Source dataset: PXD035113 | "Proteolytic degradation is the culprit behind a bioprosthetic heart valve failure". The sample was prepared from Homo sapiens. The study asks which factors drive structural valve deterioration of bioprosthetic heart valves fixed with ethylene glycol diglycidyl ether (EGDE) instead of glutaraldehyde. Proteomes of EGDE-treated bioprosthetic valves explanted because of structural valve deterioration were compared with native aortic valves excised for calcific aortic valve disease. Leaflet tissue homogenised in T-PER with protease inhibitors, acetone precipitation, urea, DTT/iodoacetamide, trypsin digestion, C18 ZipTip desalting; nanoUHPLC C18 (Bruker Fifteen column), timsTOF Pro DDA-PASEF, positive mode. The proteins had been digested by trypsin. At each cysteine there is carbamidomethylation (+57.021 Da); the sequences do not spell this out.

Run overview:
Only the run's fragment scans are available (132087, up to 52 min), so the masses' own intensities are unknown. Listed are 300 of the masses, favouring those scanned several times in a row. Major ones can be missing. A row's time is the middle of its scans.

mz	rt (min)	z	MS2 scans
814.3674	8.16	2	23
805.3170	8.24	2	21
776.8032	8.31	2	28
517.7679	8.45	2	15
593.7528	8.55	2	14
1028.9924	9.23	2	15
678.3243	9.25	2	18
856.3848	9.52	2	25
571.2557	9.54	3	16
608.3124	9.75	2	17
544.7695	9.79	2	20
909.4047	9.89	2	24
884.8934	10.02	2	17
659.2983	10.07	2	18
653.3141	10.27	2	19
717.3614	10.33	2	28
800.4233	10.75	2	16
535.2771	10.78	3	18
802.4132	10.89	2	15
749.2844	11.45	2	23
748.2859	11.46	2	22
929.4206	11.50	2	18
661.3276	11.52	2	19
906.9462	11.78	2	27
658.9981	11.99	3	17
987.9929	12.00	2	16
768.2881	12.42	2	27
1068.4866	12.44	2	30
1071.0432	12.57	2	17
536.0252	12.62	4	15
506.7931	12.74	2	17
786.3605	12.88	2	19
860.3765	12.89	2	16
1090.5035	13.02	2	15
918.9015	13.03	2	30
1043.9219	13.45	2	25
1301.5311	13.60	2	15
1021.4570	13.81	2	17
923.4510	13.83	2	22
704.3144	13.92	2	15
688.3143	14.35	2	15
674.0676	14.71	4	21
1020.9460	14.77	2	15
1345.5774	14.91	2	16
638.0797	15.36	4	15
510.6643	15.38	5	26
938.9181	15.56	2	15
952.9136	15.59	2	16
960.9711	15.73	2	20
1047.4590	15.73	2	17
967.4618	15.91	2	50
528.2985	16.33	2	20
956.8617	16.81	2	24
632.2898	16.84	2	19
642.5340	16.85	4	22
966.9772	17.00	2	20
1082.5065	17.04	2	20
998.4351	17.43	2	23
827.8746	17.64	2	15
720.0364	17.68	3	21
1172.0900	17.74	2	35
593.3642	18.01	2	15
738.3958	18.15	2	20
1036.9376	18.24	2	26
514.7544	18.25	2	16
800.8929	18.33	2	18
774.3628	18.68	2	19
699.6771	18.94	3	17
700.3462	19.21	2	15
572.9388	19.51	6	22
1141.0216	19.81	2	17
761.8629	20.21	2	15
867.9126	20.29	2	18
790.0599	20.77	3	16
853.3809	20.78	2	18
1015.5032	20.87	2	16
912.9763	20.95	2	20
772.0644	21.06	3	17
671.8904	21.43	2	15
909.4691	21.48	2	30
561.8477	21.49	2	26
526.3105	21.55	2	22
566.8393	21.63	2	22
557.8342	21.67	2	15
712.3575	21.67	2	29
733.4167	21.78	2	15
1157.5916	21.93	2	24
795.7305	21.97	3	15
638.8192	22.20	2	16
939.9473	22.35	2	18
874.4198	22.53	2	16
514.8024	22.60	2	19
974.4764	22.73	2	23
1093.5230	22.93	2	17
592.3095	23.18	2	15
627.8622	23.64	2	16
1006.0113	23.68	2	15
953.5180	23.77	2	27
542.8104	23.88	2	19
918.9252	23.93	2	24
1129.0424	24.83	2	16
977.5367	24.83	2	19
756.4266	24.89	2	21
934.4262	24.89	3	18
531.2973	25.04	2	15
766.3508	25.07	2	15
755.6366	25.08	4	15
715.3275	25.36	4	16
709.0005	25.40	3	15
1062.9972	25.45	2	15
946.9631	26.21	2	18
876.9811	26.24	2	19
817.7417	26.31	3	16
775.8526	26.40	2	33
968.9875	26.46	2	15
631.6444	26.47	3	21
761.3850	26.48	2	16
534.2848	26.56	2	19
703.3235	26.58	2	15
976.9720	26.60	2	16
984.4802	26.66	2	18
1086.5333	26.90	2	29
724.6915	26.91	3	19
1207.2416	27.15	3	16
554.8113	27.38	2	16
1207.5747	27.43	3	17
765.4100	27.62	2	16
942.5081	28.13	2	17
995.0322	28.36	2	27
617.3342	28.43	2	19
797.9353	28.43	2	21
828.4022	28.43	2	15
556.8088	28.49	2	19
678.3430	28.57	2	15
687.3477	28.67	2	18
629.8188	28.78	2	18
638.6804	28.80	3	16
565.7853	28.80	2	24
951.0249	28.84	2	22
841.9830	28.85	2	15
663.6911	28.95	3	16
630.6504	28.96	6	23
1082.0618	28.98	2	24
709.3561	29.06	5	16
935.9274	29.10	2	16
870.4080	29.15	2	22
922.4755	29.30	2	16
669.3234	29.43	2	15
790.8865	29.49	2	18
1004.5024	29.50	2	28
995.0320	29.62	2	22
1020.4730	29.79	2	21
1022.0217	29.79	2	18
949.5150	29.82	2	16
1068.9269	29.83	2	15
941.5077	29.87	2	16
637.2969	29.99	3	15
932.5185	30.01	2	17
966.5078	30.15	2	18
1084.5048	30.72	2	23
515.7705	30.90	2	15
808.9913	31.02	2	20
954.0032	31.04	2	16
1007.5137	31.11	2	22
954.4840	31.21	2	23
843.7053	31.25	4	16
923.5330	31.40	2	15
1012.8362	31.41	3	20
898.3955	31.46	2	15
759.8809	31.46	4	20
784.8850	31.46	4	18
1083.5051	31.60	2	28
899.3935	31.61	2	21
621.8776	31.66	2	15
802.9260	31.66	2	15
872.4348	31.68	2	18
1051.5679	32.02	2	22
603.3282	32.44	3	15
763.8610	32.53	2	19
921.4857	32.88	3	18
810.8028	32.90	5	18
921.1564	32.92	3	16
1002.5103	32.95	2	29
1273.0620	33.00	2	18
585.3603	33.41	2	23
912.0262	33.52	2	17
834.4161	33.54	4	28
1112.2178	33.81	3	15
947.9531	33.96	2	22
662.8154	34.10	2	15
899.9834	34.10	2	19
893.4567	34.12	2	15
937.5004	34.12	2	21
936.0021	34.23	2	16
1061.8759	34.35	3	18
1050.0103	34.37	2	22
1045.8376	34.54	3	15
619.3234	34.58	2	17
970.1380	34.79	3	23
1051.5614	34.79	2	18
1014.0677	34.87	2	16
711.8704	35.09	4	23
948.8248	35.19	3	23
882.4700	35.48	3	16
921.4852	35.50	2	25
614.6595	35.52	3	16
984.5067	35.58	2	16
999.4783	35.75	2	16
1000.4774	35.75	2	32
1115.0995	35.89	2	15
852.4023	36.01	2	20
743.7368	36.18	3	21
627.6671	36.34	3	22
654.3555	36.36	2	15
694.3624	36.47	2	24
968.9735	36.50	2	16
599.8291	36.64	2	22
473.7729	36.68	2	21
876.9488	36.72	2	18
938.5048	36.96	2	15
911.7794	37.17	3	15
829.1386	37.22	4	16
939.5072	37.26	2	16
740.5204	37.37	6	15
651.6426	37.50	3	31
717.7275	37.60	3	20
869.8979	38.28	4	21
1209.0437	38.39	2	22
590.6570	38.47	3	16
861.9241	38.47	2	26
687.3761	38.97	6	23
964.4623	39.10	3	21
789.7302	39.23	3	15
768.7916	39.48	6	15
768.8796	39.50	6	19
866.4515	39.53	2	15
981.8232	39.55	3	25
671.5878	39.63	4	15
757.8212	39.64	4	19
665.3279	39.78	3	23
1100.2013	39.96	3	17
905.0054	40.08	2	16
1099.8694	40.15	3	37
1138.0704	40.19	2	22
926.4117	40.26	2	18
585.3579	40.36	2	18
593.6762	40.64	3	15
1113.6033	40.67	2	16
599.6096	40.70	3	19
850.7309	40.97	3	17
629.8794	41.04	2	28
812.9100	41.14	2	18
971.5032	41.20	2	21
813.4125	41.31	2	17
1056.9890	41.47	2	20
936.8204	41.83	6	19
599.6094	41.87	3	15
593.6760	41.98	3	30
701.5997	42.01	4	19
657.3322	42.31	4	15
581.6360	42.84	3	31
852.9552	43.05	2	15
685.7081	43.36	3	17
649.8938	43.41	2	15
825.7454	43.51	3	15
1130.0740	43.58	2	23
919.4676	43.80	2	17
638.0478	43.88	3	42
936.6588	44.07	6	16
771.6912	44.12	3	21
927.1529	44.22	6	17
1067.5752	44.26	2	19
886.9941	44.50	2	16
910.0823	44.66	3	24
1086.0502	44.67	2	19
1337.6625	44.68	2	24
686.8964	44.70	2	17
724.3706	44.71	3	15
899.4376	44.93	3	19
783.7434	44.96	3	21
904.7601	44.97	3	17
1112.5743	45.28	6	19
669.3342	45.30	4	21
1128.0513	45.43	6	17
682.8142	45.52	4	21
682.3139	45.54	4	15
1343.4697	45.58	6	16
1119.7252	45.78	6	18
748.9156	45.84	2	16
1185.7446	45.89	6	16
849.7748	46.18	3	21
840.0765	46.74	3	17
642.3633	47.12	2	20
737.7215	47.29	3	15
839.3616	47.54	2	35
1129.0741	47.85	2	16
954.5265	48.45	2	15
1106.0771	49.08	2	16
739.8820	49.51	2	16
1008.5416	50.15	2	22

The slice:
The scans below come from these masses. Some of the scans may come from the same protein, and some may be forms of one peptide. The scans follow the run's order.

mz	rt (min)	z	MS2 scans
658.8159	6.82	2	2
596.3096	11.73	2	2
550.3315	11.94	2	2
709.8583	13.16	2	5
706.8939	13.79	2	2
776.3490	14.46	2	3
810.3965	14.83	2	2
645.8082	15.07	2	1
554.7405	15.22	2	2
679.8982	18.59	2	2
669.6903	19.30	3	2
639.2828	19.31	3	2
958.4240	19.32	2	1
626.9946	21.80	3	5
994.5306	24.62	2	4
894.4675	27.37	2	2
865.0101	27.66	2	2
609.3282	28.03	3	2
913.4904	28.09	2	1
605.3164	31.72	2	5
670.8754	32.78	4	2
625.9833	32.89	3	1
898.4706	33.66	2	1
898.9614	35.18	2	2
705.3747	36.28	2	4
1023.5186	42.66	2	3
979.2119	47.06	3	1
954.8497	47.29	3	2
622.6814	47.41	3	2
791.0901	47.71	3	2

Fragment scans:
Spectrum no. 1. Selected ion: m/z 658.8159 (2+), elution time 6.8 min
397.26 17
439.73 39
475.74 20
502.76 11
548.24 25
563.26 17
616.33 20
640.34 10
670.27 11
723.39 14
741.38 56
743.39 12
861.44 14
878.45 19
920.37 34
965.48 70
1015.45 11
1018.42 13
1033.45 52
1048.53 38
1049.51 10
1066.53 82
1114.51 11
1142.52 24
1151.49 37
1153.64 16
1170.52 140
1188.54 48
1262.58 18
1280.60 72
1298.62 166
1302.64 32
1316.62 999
Annotated peaks:
y3+ 397.26
y7++ 439.73
y5+ 640.34
y6+ 741.38
y7+ 878.45
b8+ 920.37
y8+ 965.48
b9-H2O+ 1015.45
b9+ 1033.45
y9-H2O+ 1048.53
y9-NH3+ 1049.51
y9+ 1066.53
a10+ 1142.52
b10+ 1170.52
prec+ 1316.62
Proposed sequence: SYTSHTNEIHK
Reliability: 99%
Could also be: none found
Protein: Complement component C7 (C7, P10643)

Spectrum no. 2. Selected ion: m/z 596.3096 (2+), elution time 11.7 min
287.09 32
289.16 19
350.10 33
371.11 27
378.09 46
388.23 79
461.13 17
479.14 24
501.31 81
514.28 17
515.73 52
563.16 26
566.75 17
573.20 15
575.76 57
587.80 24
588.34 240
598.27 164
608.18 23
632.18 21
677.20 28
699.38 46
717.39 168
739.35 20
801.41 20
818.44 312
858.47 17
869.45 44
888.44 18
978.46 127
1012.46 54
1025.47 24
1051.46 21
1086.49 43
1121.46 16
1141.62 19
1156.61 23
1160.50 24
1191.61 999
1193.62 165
Annotated peaks:
prec-NH3++ 587.80
y8+ 888.44
prec+ 1191.61
Proposed sequence: FRELAEEAAR
Reliability: 60%
Could also be: another sequence or form 40%
Protein: Plectin (PLEC, Q15149), if the peptide is right

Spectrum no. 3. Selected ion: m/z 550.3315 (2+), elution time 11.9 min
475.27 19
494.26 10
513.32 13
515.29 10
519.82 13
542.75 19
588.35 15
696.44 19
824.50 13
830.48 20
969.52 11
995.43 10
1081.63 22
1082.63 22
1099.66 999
Annotated peaks:
y4+ 475.27
y5+ 588.35
b6+ 696.44
b7+ 824.50
y7+ 830.48
prec+ 1099.66
Proposed sequence: IRELIAQTR
Reliability: 90%
Could also be: none found
Protein: Laminin subunit alpha-4 (LAMA4, Q16363)

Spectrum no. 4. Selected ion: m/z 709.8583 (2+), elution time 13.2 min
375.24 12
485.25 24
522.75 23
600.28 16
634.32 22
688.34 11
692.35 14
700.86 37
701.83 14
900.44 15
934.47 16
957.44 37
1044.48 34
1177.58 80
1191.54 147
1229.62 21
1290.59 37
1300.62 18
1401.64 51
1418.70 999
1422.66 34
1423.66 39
Annotated peaks:
b3+ 375.24
y3+ 485.25
y9++ 522.75
y4+ 600.28
b6+ 634.32
prec-H2O++ 700.86
y7+ 900.44
b9+ 934.47
y8+ 957.44
y9+ 1044.48
y10+ 1191.54
y11+ 1290.59
prec+ 1418.70
Proposed sequence: KVFSGDGKDFYR
Reliability: 99%
Could also be: none found
Protein: Complement component C7 (C7, P10643)

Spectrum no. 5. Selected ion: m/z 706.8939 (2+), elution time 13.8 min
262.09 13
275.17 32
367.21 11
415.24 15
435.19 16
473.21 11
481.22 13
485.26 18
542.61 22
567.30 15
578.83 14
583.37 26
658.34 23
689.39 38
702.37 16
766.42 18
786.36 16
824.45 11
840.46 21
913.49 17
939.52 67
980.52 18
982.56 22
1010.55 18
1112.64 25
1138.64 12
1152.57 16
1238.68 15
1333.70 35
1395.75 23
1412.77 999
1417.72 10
Annotated peaks:
y2+ 275.17
y6+ 702.37
b7+ 840.46
b8+ 939.52
b9+ 1010.55
b10+ 1138.64
prec+ 1412.77
Proposed sequence: LRLQAEEVAQQK
Reliability: 90%
Could also be: none found
Protein: Plectin (PLEC, Q15149)

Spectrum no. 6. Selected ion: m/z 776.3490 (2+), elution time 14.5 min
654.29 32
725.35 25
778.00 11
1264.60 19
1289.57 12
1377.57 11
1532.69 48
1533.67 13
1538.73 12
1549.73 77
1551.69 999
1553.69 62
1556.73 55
Annotated peaks:
y10+ 1264.60
b12+ 1377.57
prec+ 1551.69
Proposed sequence: ASERAEMMELNDR
Reliability: 60%
Could also be: another sequence or form 40%
Protein: Glial fibrillary acidic protein (GFAP, P14136), if the peptide is right

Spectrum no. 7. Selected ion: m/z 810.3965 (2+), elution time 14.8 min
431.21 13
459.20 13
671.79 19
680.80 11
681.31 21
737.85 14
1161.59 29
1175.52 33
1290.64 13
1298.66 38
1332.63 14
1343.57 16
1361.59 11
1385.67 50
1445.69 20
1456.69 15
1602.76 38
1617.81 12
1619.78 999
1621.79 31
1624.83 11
Annotated peaks:
b4+ 459.20
b12-H2O++ 671.79
b12++ 680.80
y10+ 1161.59
b10+ 1175.52
y11+ 1298.66
b12-NH3+ 1343.57
y12+ 1385.67
prec+ 1619.78
Proposed sequence: FSSHGCKELENALK
Reliability: 90%
Could also be: none found
Protein: Complement component C7 (C7, P10643)

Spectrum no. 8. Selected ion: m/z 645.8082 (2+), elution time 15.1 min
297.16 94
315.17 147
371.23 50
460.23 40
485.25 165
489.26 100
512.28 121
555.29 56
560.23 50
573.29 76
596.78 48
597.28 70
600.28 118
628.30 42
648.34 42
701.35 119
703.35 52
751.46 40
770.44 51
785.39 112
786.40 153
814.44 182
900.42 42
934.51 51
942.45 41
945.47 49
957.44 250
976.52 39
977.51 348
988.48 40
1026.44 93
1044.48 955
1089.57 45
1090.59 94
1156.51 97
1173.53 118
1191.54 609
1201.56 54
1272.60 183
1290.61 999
Compared with scan 4, the neutral mass is about 128.10 Da lighter. The peaks in common include that scan's y3+, y4+, y7+, y8+, y9+ and y10+.
Annotated peaks:
y3+ 485.25
y4+ 600.28
y6+ 785.39
y7+ 900.42
y8+ 957.44
y9-H2O+ 1026.44
y9+ 1044.48
y10-H2O+ 1173.53
y10+ 1191.54
prec+ 1290.61
Proposed sequence: VFSGDGKDFYR
Reliability: 99%
Could also be: none found
Protein: Complement component C7 (C7, P10643)

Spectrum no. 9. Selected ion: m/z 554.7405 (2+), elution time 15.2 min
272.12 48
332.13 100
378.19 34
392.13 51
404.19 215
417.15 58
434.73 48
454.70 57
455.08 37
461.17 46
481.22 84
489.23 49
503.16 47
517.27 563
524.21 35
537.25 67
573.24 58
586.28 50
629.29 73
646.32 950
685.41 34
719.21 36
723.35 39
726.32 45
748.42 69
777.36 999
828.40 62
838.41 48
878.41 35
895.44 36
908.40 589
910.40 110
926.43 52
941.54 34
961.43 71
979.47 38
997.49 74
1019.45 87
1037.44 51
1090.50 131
Annotated peaks:
b3+ 332.13
int EMM 392.13
y3+ 404.19
y7++ 454.70
y4+ 517.27
y5-NH3+ 629.29
y5+ 646.32
y6+ 777.36
y7+ 908.40
y8+ 1037.44
Proposed sequence: AEMMELNDR
Reliability: 99%
Could also be: none found
Protein: Glial fibrillary acidic protein (GFAP, P14136)

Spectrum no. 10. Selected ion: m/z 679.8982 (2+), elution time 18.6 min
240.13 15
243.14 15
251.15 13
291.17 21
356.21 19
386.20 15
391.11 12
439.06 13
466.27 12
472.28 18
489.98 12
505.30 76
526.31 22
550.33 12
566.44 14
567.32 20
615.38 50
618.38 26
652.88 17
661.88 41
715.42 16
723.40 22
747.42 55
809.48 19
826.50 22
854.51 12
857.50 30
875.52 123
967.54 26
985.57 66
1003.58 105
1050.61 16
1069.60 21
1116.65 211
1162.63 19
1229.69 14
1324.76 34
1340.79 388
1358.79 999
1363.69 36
Annotated peaks:
b2+ 243.14
y3+ 291.17
b3+ 356.21
int QKE 386.20
b4-H2O+ 466.27
int KELT 472.28
y5+ 505.30
b9-NH3++ 526.31
y10-NH3++ 550.33
y11++ 615.38
y6+ 618.38
b6-H2O+ 723.40
y7+ 747.42
a7+ 826.50
b7+ 854.51
y8-H2O+ 857.50
y8+ 875.52
y9-H2O+ 985.57
y9+ 1003.58
b9-H2O+ 1050.61
y10+ 1116.65
prec+ 1358.79
Proposed sequence: ELIQKELTIGSK
Reliability: 99%
Could also be: none found
Protein: Protein S100-A6 (S100A6, P06703)

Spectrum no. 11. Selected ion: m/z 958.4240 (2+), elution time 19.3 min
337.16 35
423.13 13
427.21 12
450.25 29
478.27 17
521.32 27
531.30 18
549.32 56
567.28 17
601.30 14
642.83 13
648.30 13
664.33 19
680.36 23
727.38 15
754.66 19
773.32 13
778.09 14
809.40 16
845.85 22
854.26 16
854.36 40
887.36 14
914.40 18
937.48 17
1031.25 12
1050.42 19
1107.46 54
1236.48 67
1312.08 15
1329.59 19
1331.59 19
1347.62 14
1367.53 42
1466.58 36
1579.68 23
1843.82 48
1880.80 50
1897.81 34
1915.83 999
Annotated peaks:
b3+ 337.16
y3+ 427.21
b4+ 450.25
int HQLV 478.27
a5+ 521.32
b5-H2O+ 531.30
b5+ 549.32
b6+ 680.36
y5+ 773.32
b7+ 809.40
y13-NH3++ 845.85
y13++ 854.36
y6+ 887.36
y14-NH3++ 914.40
y7+ 1050.42
y8+ 1107.46
y9+ 1236.48
b11+ 1329.59
y10+ 1367.53
y11+ 1466.58
y12+ 1579.68
prec+ 1915.83
Proposed sequence: AHQLVMEGYNWCHDR
Reliability: 99%
Could also be: none found
Protein: Serine/threonine-protein phosphatase 2A catalytic subunit alpha isoform (PPP2CA, P67775) (or a close relative)

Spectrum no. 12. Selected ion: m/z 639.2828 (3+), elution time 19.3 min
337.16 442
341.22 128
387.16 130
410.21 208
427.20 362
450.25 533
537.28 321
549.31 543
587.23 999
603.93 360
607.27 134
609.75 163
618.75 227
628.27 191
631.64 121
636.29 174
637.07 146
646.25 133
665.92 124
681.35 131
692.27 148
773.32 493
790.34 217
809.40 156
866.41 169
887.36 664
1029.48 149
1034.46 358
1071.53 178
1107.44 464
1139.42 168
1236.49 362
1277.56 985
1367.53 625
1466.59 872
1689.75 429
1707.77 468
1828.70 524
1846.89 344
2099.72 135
The same neutral mass as scan 11, in a different charge state and at about the same time. The peaks in common include that scan's b7+, y3+, y5+, y6+, y8+, y9+, y10+ and y11+.
Annotated peaks:
b3+ 337.16
int QLV 341.22
y5++ 387.16
y3+ 427.20
b4+ 450.25
b5+ 549.31
y4+ 587.23
y9-H2O++ 609.75
y9++ 618.75
y5+ 773.32
y12++ 790.34
b7+ 809.40
b8+ 866.41
y6+ 887.36
b9+ 1029.48
y8+ 1107.44
y9+ 1236.49
y10+ 1367.53
y11+ 1466.59
y13-H2O+ 1689.75
y13+ 1707.77
Proposed sequence: AHQLVMEGYNWCHDR
Reliability: 99%
Could also be: none found
Protein: Serine/threonine-protein phosphatase 2A catalytic subunit alpha isoform (PPP2CA, P67775) (or a close relative)

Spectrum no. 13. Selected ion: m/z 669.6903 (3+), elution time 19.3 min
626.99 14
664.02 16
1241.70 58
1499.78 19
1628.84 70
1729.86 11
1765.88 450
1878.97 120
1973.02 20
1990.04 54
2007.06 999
Annotated peaks:
y15+++ 626.99
prec-NH3+++ 664.02
y10+ 1241.70
y12+ 1499.78
y13+ 1628.84
y14+ 1765.88
y15+ 1878.97
prec+ 2007.06
Proposed sequence: KIHEEEVRELQEQLAR
Reliability: 90%
Could also be: none found
Protein: Glial fibrillary acidic protein (GFAP, P14136)

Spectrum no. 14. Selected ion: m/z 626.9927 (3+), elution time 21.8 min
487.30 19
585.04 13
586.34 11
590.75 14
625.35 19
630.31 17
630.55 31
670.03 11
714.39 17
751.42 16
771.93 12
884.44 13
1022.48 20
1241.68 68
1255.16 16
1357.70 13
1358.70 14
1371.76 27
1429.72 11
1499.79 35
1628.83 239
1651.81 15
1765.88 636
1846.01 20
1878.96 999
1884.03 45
Relative to scan 13, this peptide measures about 128.09 Da lighter. Shared peaks include that scan's y10+, y12+, y13+ and y14+.
Annotated peaks:
y4+ 487.30
b8+ 1022.48
y10+ 1241.68
y12+ 1499.79
y13+ 1628.83
y14+ 1765.88
prec+ 1878.96
Proposed sequence: IHEEEVRELQEQLAR
Reliability: 90%
Could also be: none found
Protein: Glial fibrillary acidic protein (GFAP, P14136)

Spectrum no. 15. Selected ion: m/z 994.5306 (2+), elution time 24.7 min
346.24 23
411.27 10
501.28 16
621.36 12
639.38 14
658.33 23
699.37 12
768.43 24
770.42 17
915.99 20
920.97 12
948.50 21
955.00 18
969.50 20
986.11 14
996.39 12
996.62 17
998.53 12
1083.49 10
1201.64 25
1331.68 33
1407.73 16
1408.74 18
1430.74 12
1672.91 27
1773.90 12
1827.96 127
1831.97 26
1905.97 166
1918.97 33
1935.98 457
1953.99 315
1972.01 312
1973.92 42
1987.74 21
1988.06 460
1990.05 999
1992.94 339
Annotated peaks: no ion series assigned
Proposed sequence: no peptide assigned

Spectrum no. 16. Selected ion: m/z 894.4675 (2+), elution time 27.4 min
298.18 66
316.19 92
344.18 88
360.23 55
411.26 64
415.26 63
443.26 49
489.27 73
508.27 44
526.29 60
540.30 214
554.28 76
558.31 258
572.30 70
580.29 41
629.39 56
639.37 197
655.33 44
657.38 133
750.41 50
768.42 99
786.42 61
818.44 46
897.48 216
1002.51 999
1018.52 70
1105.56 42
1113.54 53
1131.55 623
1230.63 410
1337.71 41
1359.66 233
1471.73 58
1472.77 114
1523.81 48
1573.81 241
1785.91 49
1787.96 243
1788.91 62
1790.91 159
Annotated peaks:
b3-H2O+ 298.18
b3+ 316.19
int TLE 344.18
y3+ 360.23
b4-H2O+ 411.26
y4+ 489.27
b5-H2O+ 540.30
b5+ 558.31
a6+ 629.39
b6-H2O+ 639.37
b6+ 657.38
b7-H2O+ 768.42
b7+ 786.42
y7+ 818.44
y9+ 1002.51
y10-H2O+ 1113.54
y10+ 1131.55
y11+ 1230.63
y12+ 1359.66
y13+ 1472.77
y14+ 1573.81
Proposed sequence: TITLEVEPSDTIENVK
Reliability: 99%
Could also be: none found
Protein: Ubiquitin-ribosomal protein eL40 fusion protein (UBA52, P62987) (or a close relative)

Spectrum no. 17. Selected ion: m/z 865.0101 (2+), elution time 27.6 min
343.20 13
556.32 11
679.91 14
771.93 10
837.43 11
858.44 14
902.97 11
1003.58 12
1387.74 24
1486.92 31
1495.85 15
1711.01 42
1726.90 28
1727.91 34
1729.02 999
Annotated peaks:
b9++ 556.32
y12++ 679.91
y9+ 1003.58
b13+ 1495.85
prec+ 1729.02
Proposed sequence: ELKELIQKELTIGSK
Reliability: 90%
Could also be: none found
Protein: Protein S100-A6 (S100A6, P06703)

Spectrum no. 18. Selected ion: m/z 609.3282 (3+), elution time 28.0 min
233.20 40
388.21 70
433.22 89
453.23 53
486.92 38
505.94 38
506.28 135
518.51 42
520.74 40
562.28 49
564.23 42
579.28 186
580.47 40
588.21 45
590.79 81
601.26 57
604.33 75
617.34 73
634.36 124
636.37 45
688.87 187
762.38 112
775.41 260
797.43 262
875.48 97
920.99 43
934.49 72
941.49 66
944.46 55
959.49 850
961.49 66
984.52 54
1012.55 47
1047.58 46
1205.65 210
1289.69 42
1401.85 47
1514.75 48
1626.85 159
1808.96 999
Annotated peaks:
b4-NH3+ 433.22
b9-H2O++ 506.28
y5-NH3+ 617.34
y5+ 634.36
y11++ 688.87
b7-NH3+ 762.38
y6+ 797.43
y7+ 934.49
y8+ 1047.58
y10+ 1289.69
y13+ 1626.85
Proposed sequence: QALHSLELHYQAFLR
Reliability: 99%
Could also be: none found
Protein: Plectin (PLEC, Q15149)

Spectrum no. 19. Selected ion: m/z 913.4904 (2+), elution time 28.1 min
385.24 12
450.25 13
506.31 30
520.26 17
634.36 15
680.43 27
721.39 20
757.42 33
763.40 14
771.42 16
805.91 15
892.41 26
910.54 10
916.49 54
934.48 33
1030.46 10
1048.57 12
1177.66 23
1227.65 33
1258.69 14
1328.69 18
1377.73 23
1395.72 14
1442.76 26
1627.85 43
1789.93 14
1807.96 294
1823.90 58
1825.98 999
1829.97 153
Annotated peaks:
b4+ 450.25
y4+ 506.31
y5+ 634.36
y7+ 934.48
prec+ 1825.98
Proposed sequence: QALHSLELHYQAFLR
Reliability: 90%
Could also be: none found
Protein: Plectin (PLEC, Q15149)

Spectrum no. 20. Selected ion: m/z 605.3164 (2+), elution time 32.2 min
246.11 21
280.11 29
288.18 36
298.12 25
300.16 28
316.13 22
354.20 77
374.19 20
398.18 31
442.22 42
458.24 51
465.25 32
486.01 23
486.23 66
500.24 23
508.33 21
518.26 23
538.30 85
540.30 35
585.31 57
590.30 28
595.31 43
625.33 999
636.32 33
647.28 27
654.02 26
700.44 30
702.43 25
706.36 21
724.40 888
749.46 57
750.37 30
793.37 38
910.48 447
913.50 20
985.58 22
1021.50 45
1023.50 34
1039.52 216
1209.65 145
Annotated peaks:
int EW-H2O 298.12
b3+ 300.16
int EW 316.13
b4+ 486.23
y5+ 538.30
b5+ 585.31
y6+ 625.33
y7+ 724.40
y8+ 910.48
y9-H2O+ 1021.50
y9+ 1039.52
Proposed sequence: GLEWVSVIYSG
Reliability: 55%
Could also be: another sequence or form 45%
Protein: Immunoglobulin heavy variable 3-53 (IGHV3-53, P01767), if the peptide is right

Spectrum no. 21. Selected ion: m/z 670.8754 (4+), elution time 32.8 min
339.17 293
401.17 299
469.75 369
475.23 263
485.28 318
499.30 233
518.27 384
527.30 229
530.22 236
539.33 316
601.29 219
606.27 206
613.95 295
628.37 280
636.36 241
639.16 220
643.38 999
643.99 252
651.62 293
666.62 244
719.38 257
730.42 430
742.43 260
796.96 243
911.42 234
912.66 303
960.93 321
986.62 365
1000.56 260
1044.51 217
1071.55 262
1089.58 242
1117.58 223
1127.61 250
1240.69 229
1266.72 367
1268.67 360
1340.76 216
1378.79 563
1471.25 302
Annotated peaks:
int NRIT 485.28
y5+ 643.38
prec-NH3++++ 666.62
y6+ 730.42
b14++ 796.96
y9-NH3+ 1071.55
y11-H2O+ 1266.72
b12-H2O+ 1378.79
Proposed sequence: KLLEGEENRITIPVQT(-18.01)FSNLQIR
Reliability: 20%
Could also be: KLLEGEENRIT(-18.01)IPVQTFSNLQIR 5%; another sequence or form 75%
Protein: Glial fibrillary acidic protein (GFAP, P14136), if the peptide is right

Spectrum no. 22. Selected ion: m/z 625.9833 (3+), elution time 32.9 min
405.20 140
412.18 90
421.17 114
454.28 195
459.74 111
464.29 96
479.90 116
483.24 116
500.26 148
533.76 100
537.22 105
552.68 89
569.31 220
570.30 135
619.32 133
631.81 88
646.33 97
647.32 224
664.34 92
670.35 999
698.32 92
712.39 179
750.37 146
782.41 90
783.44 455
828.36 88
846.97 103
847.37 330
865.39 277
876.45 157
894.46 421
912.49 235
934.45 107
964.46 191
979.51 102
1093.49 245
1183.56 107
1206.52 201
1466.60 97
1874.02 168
Annotated peaks:
y4+ 454.28
y5+ 569.31
b5+ 647.32
y6+ 670.35
y7+ 783.44
b7-H2O+ 847.37
b7+ 865.39
y8-H2O+ 894.46
y8+ 912.49
b8+ 964.46
b9+ 1093.49
Proposed sequence: DLRDFMSVELTDGHIK
Reliability: 90%
Could also be: none found
Protein: Laminin subunit alpha-2 (LAMA2, P24043)

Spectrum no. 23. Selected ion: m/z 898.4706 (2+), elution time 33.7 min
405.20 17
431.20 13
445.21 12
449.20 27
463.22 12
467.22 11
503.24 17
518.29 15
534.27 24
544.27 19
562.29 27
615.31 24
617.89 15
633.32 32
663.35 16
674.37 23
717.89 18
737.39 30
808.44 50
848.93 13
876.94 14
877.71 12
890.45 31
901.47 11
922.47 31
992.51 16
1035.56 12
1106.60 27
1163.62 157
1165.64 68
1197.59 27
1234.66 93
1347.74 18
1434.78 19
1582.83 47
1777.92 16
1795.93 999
Annotated peaks:
y3+ 405.20
b4-H2O+ 431.20
b4+ 449.20
int DFSL 463.22
y9++ 518.29
b5-H2O+ 544.27
b5+ 562.29
b6-H2O+ 615.31
b6+ 633.32
y5-NH3+ 663.35
y13++ 674.37
y14++ 717.89
y6+ 737.39
y7+ 808.44
y16++ 848.93
y8+ 922.47
y9+ 1035.56
y10+ 1106.60
y11+ 1163.62
y12+ 1234.66
y13+ 1347.74
y14+ 1434.78
prec+ 1795.93
Proposed sequence: VDFSLAGALNAGFKETR
Reliability: 99%
Could also be: none found
Protein: Glial fibrillary acidic protein (GFAP, P14136)

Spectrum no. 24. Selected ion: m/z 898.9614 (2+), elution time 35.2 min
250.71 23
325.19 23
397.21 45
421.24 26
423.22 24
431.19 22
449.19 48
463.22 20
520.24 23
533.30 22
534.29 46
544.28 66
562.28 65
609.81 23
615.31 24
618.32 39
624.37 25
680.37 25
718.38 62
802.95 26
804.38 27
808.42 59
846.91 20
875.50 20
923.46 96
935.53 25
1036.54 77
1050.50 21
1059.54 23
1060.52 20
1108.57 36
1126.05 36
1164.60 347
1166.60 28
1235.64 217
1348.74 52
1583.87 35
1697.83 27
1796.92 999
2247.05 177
Compared with scan 23, the neutral mass is about 0.98 Da heavier. Shared peaks include scan 23's b5+ and y7+. Moved by the same mass: scan 23's y8+ to 923.46, y9+ to 1036.54, y11+ to 1164.60, y12+ to 1235.64, y13+ to 1348.74.
Annotated peaks:
b4-H2O+ 431.19
int DFSL 463.22
y4+ 533.30
b5-H2O+ 544.28
b5+ 562.28
y12-NH3++ 609.81
b6-H2O+ 615.31
y12++ 618.32
y5+ 680.37
y14++ 718.38
y7+ 808.42
y8+ 923.46
y9+ 1036.54
b11+ 1060.52
y11+ 1164.60
y12+ 1235.64
y13+ 1348.74
y16+ 1697.83
prec+ 1796.92
Proposed sequence: VDFSLAGALN(+0.98)AGFKETR
Reliability: 99%
Could also be: none found
Protein: Glial fibrillary acidic protein (GFAP, P14136)

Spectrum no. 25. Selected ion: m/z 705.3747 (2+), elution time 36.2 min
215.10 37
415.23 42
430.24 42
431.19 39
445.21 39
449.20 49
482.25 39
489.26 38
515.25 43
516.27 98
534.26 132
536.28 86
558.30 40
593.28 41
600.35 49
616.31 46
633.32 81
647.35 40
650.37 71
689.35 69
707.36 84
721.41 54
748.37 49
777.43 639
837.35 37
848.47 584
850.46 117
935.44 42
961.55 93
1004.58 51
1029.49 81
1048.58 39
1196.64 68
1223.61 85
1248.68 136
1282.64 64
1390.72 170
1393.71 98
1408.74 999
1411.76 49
Compared with scan 23, the neutral mass is about 386.19 Da lighter. The peaks in common include that scan's b4+ and b6+. Shifted by that mass: scan 23's y8+ to 536.28 (y5+ here), y11+ to 777.43 (y8+ here), y12+ to 848.47 (y9+ here), y13+ to 961.55 (y10+ here), y14+ to 1048.58 (y11+ here).
Annotated peaks:
b2+ 215.10
b4-H2O+ 431.19
b4+ 449.20
y5+ 536.28
b6+ 633.32
y8+ 777.43
y9+ 848.47
y10+ 961.55
y11+ 1048.58
Proposed sequence: VDFSLAGALNAGFK
Reliability: 90%
Could also be: none found
Protein: Glial fibrillary acidic protein (GFAP, P14136)

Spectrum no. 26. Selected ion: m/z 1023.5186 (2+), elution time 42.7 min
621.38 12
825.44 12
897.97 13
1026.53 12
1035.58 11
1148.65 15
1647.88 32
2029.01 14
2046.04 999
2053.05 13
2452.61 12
Annotated peaks:
y5+ 621.38
y14++ 897.97
y8+ 1035.58
y9+ 1148.65
y13+ 1647.88
Proposed sequence: SYFPESWLWEVHLVPR picked at isotope +1
Reliability: 90%
Could also be: none found
Protein: Complement C5 (C5, P01031)

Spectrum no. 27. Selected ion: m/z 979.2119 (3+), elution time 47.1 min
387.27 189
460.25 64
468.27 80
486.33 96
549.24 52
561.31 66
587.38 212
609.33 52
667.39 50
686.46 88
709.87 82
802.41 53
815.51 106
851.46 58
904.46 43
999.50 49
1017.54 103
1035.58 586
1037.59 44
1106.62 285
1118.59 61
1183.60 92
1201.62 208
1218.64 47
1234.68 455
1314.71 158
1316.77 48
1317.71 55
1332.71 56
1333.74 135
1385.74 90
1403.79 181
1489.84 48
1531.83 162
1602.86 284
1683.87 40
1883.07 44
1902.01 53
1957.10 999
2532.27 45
Annotated peaks:
y3+ 387.27
b5+ 460.25
y4+ 486.33
b6+ 561.31
y5+ 587.38
y11-NH3++ 609.33
y12++ 667.39
y6+ 686.46
y7+ 815.51
b10+ 904.46
b11+ 1017.54
y9+ 1035.58
y10+ 1106.62
b12+ 1118.59
b13-H2O+ 1201.62
y11+ 1234.68
b14-H2O+ 1314.71
b14+ 1332.71
y12+ 1333.74
b15-H2O+ 1385.74
b16+ 1531.83
b17+ 1602.86
y18-NH3+ 1902.01
b26-NH3+ 2532.27
Proposed sequence: AIFGATGQTGLTTLAQAVQAGYEVTVLVR
Reliability: 90%
Could also be: none found
Protein: Flavin reductase (NADPH) (BLVRB, P30043)

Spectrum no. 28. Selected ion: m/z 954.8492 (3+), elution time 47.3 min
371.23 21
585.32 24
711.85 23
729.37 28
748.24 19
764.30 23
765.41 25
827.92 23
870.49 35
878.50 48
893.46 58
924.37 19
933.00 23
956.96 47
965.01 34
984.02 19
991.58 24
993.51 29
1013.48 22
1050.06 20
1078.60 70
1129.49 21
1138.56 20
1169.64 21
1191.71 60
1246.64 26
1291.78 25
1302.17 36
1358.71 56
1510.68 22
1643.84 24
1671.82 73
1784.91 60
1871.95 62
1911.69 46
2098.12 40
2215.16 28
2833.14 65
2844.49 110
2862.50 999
Annotated peaks:
b3+ 371.23
b10++ 585.32
b12++ 729.37
y6+ 765.41
b14-NH3++ 827.92
b7+ 870.49
y7+ 878.50
b17-H2O++ 984.02
y8+ 991.58
y9+ 1078.60
b10+ 1169.64
y10+ 1191.71
y21++ 1246.64
b22++ 1302.17
b23++ 1358.71
b14+ 1671.82
b15+ 1784.91
b16+ 1871.95
b18+ 2098.12
prec+ 2862.50
Proposed sequence: EKIEKELEAVCQDVLSLLDNYLIK
Reliability: 90%
Could also be: none found
Protein: 14-3-3 protein gamma (YWHAG, P61981)

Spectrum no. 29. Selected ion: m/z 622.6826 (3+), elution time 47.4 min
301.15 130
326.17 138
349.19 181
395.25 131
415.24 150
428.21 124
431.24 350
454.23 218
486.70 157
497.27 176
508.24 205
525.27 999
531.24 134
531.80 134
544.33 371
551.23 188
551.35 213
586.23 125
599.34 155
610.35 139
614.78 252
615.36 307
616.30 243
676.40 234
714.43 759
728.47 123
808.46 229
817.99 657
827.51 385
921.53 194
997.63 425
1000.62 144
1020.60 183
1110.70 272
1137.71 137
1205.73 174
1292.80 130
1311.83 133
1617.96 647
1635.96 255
Annotated peaks:
int LDQA 428.21
y3+ 431.24
int PLDQ 454.23
int PLDQA 525.27
y4+ 544.33
y5+ 615.36
y6+ 714.43
y15++ 817.99
y7+ 827.51
y9+ 997.63
y10+ 1110.70
y12-NH3+ 1292.80
y15-NH3+ 1617.96
Proposed sequence: ACPLDQAIGLLVAIFHK
Reliability: 99%
Could also be: none found
Protein: Protein S100-A6 (S100A6, P06703)

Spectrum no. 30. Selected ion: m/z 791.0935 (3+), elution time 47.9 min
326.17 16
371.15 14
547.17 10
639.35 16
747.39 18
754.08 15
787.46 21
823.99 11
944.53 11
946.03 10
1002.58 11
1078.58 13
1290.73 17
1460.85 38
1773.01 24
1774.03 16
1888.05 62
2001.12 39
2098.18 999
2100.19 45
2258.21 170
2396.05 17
Annotated peaks:
int PLD 326.17
y6+ 747.39
y14++ 787.46
y17++ 944.53
y9+ 1078.58
y11+ 1290.73
y13+ 1460.85
y16+ 1773.01
y17+ 1888.05
y18+ 2001.12
y19+ 2098.18
y20+ 2258.21
Proposed sequence: (+42.01)-ACPLDQAIGLLVAIFHKYSGR
Reliability: 99%
Could also be: none found
Protein: Protein S100-A6 (S100A6, P06703)

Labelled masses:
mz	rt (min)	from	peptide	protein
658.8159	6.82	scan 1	SYTSHTNEIHK	C7
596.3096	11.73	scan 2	FRELAEEAAR (uncertain)	PLEC, if the peptide is right
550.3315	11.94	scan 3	IRELIAQTR	LAMA4
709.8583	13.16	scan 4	KVFSGDGKDFYR	C7
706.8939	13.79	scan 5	LRLQAEEVAQQK	PLEC
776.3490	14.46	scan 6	ASERAEMMELNDR (uncertain)	GFAP, if the peptide is right
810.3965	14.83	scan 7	FSSHGCKELENALK	C7
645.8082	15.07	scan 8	VFSGDGKDFYR	C7
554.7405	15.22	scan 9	AEMMELNDR	GFAP
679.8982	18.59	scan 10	ELIQKELTIGSK	S100A6
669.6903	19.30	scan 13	KIHEEEVRELQEQLAR	GFAP
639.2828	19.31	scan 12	AHQLVMEGYNWCHDR	PPP2CA (or a close relative)
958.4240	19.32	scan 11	AHQLVMEGYNWCHDR	PPP2CA (or a close relative)
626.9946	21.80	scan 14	IHEEEVRELQEQLAR	GFAP
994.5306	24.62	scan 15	not assigned	-
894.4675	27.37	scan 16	TITLEVEPSDTIENVK	UBA52 (or a close relative)
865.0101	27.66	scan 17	ELKELIQKELTIGSK	S100A6
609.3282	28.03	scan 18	QALHSLELHYQAFLR	PLEC
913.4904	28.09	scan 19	QALHSLELHYQAFLR	PLEC
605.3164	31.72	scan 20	GLEWVSVIYSG (uncertain)	IGHV3-53, if the peptide is right
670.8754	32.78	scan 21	KLLEGEENRITIPVQT(-18.01)FSNLQIR (only a guess)	GFAP, if the peptide is right
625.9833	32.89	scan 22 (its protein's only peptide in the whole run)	DLRDFMSVELTDGHIK	LAMA2 (rests on one peptide)
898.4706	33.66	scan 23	VDFSLAGALNAGFKETR	GFAP
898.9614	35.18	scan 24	VDFSLAGALN(+0.98)AGFKETR	GFAP
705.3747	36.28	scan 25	VDFSLAGALNAGFK	GFAP
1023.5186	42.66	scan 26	SYFPESWLWEVHLVPR picked at isotope +1	C5
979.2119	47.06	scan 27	AIFGATGQTGLTTLAQAVQAGYEVTVLVR	BLVRB
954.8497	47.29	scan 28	EKIEKELEAVCQDVLSLLDNYLIK	YWHAG
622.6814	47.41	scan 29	ACPLDQAIGLLVAIFHK	S100A6
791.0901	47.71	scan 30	(+42.01)-ACPLDQAIGLLVAIFHKYSGR	S100A6

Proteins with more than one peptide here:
- Scans 1, 4, 7 and 8: 4 peptides of Complement component C7 (C7, P10643). These scans cover residues 167-178, 234-244 and 348-361 of its 843 residues.
- Scans 5, 18 and 19: 2 peptides of Plectin (PLEC, Q15149). These scans cover residues 1061-1075 and 1781-1792 of its 4684 residues. Scan 2 may belong here too.
- Scans 9, 13, 14, 23, 24 and 25: 5 peptides of Glial fibrillary acidic protein (GFAP, P14136). These scans cover residues 50-66, 71-79 and 202-217 of its 432 residues. Scans 6 and 21 may belong here too.
- Scans 10, 17, 29 and 30: 4 peptides of Protein S100-A6 (S100A6, P06703). These scans cover residues 2-22 and 33-47 of its 90 residues.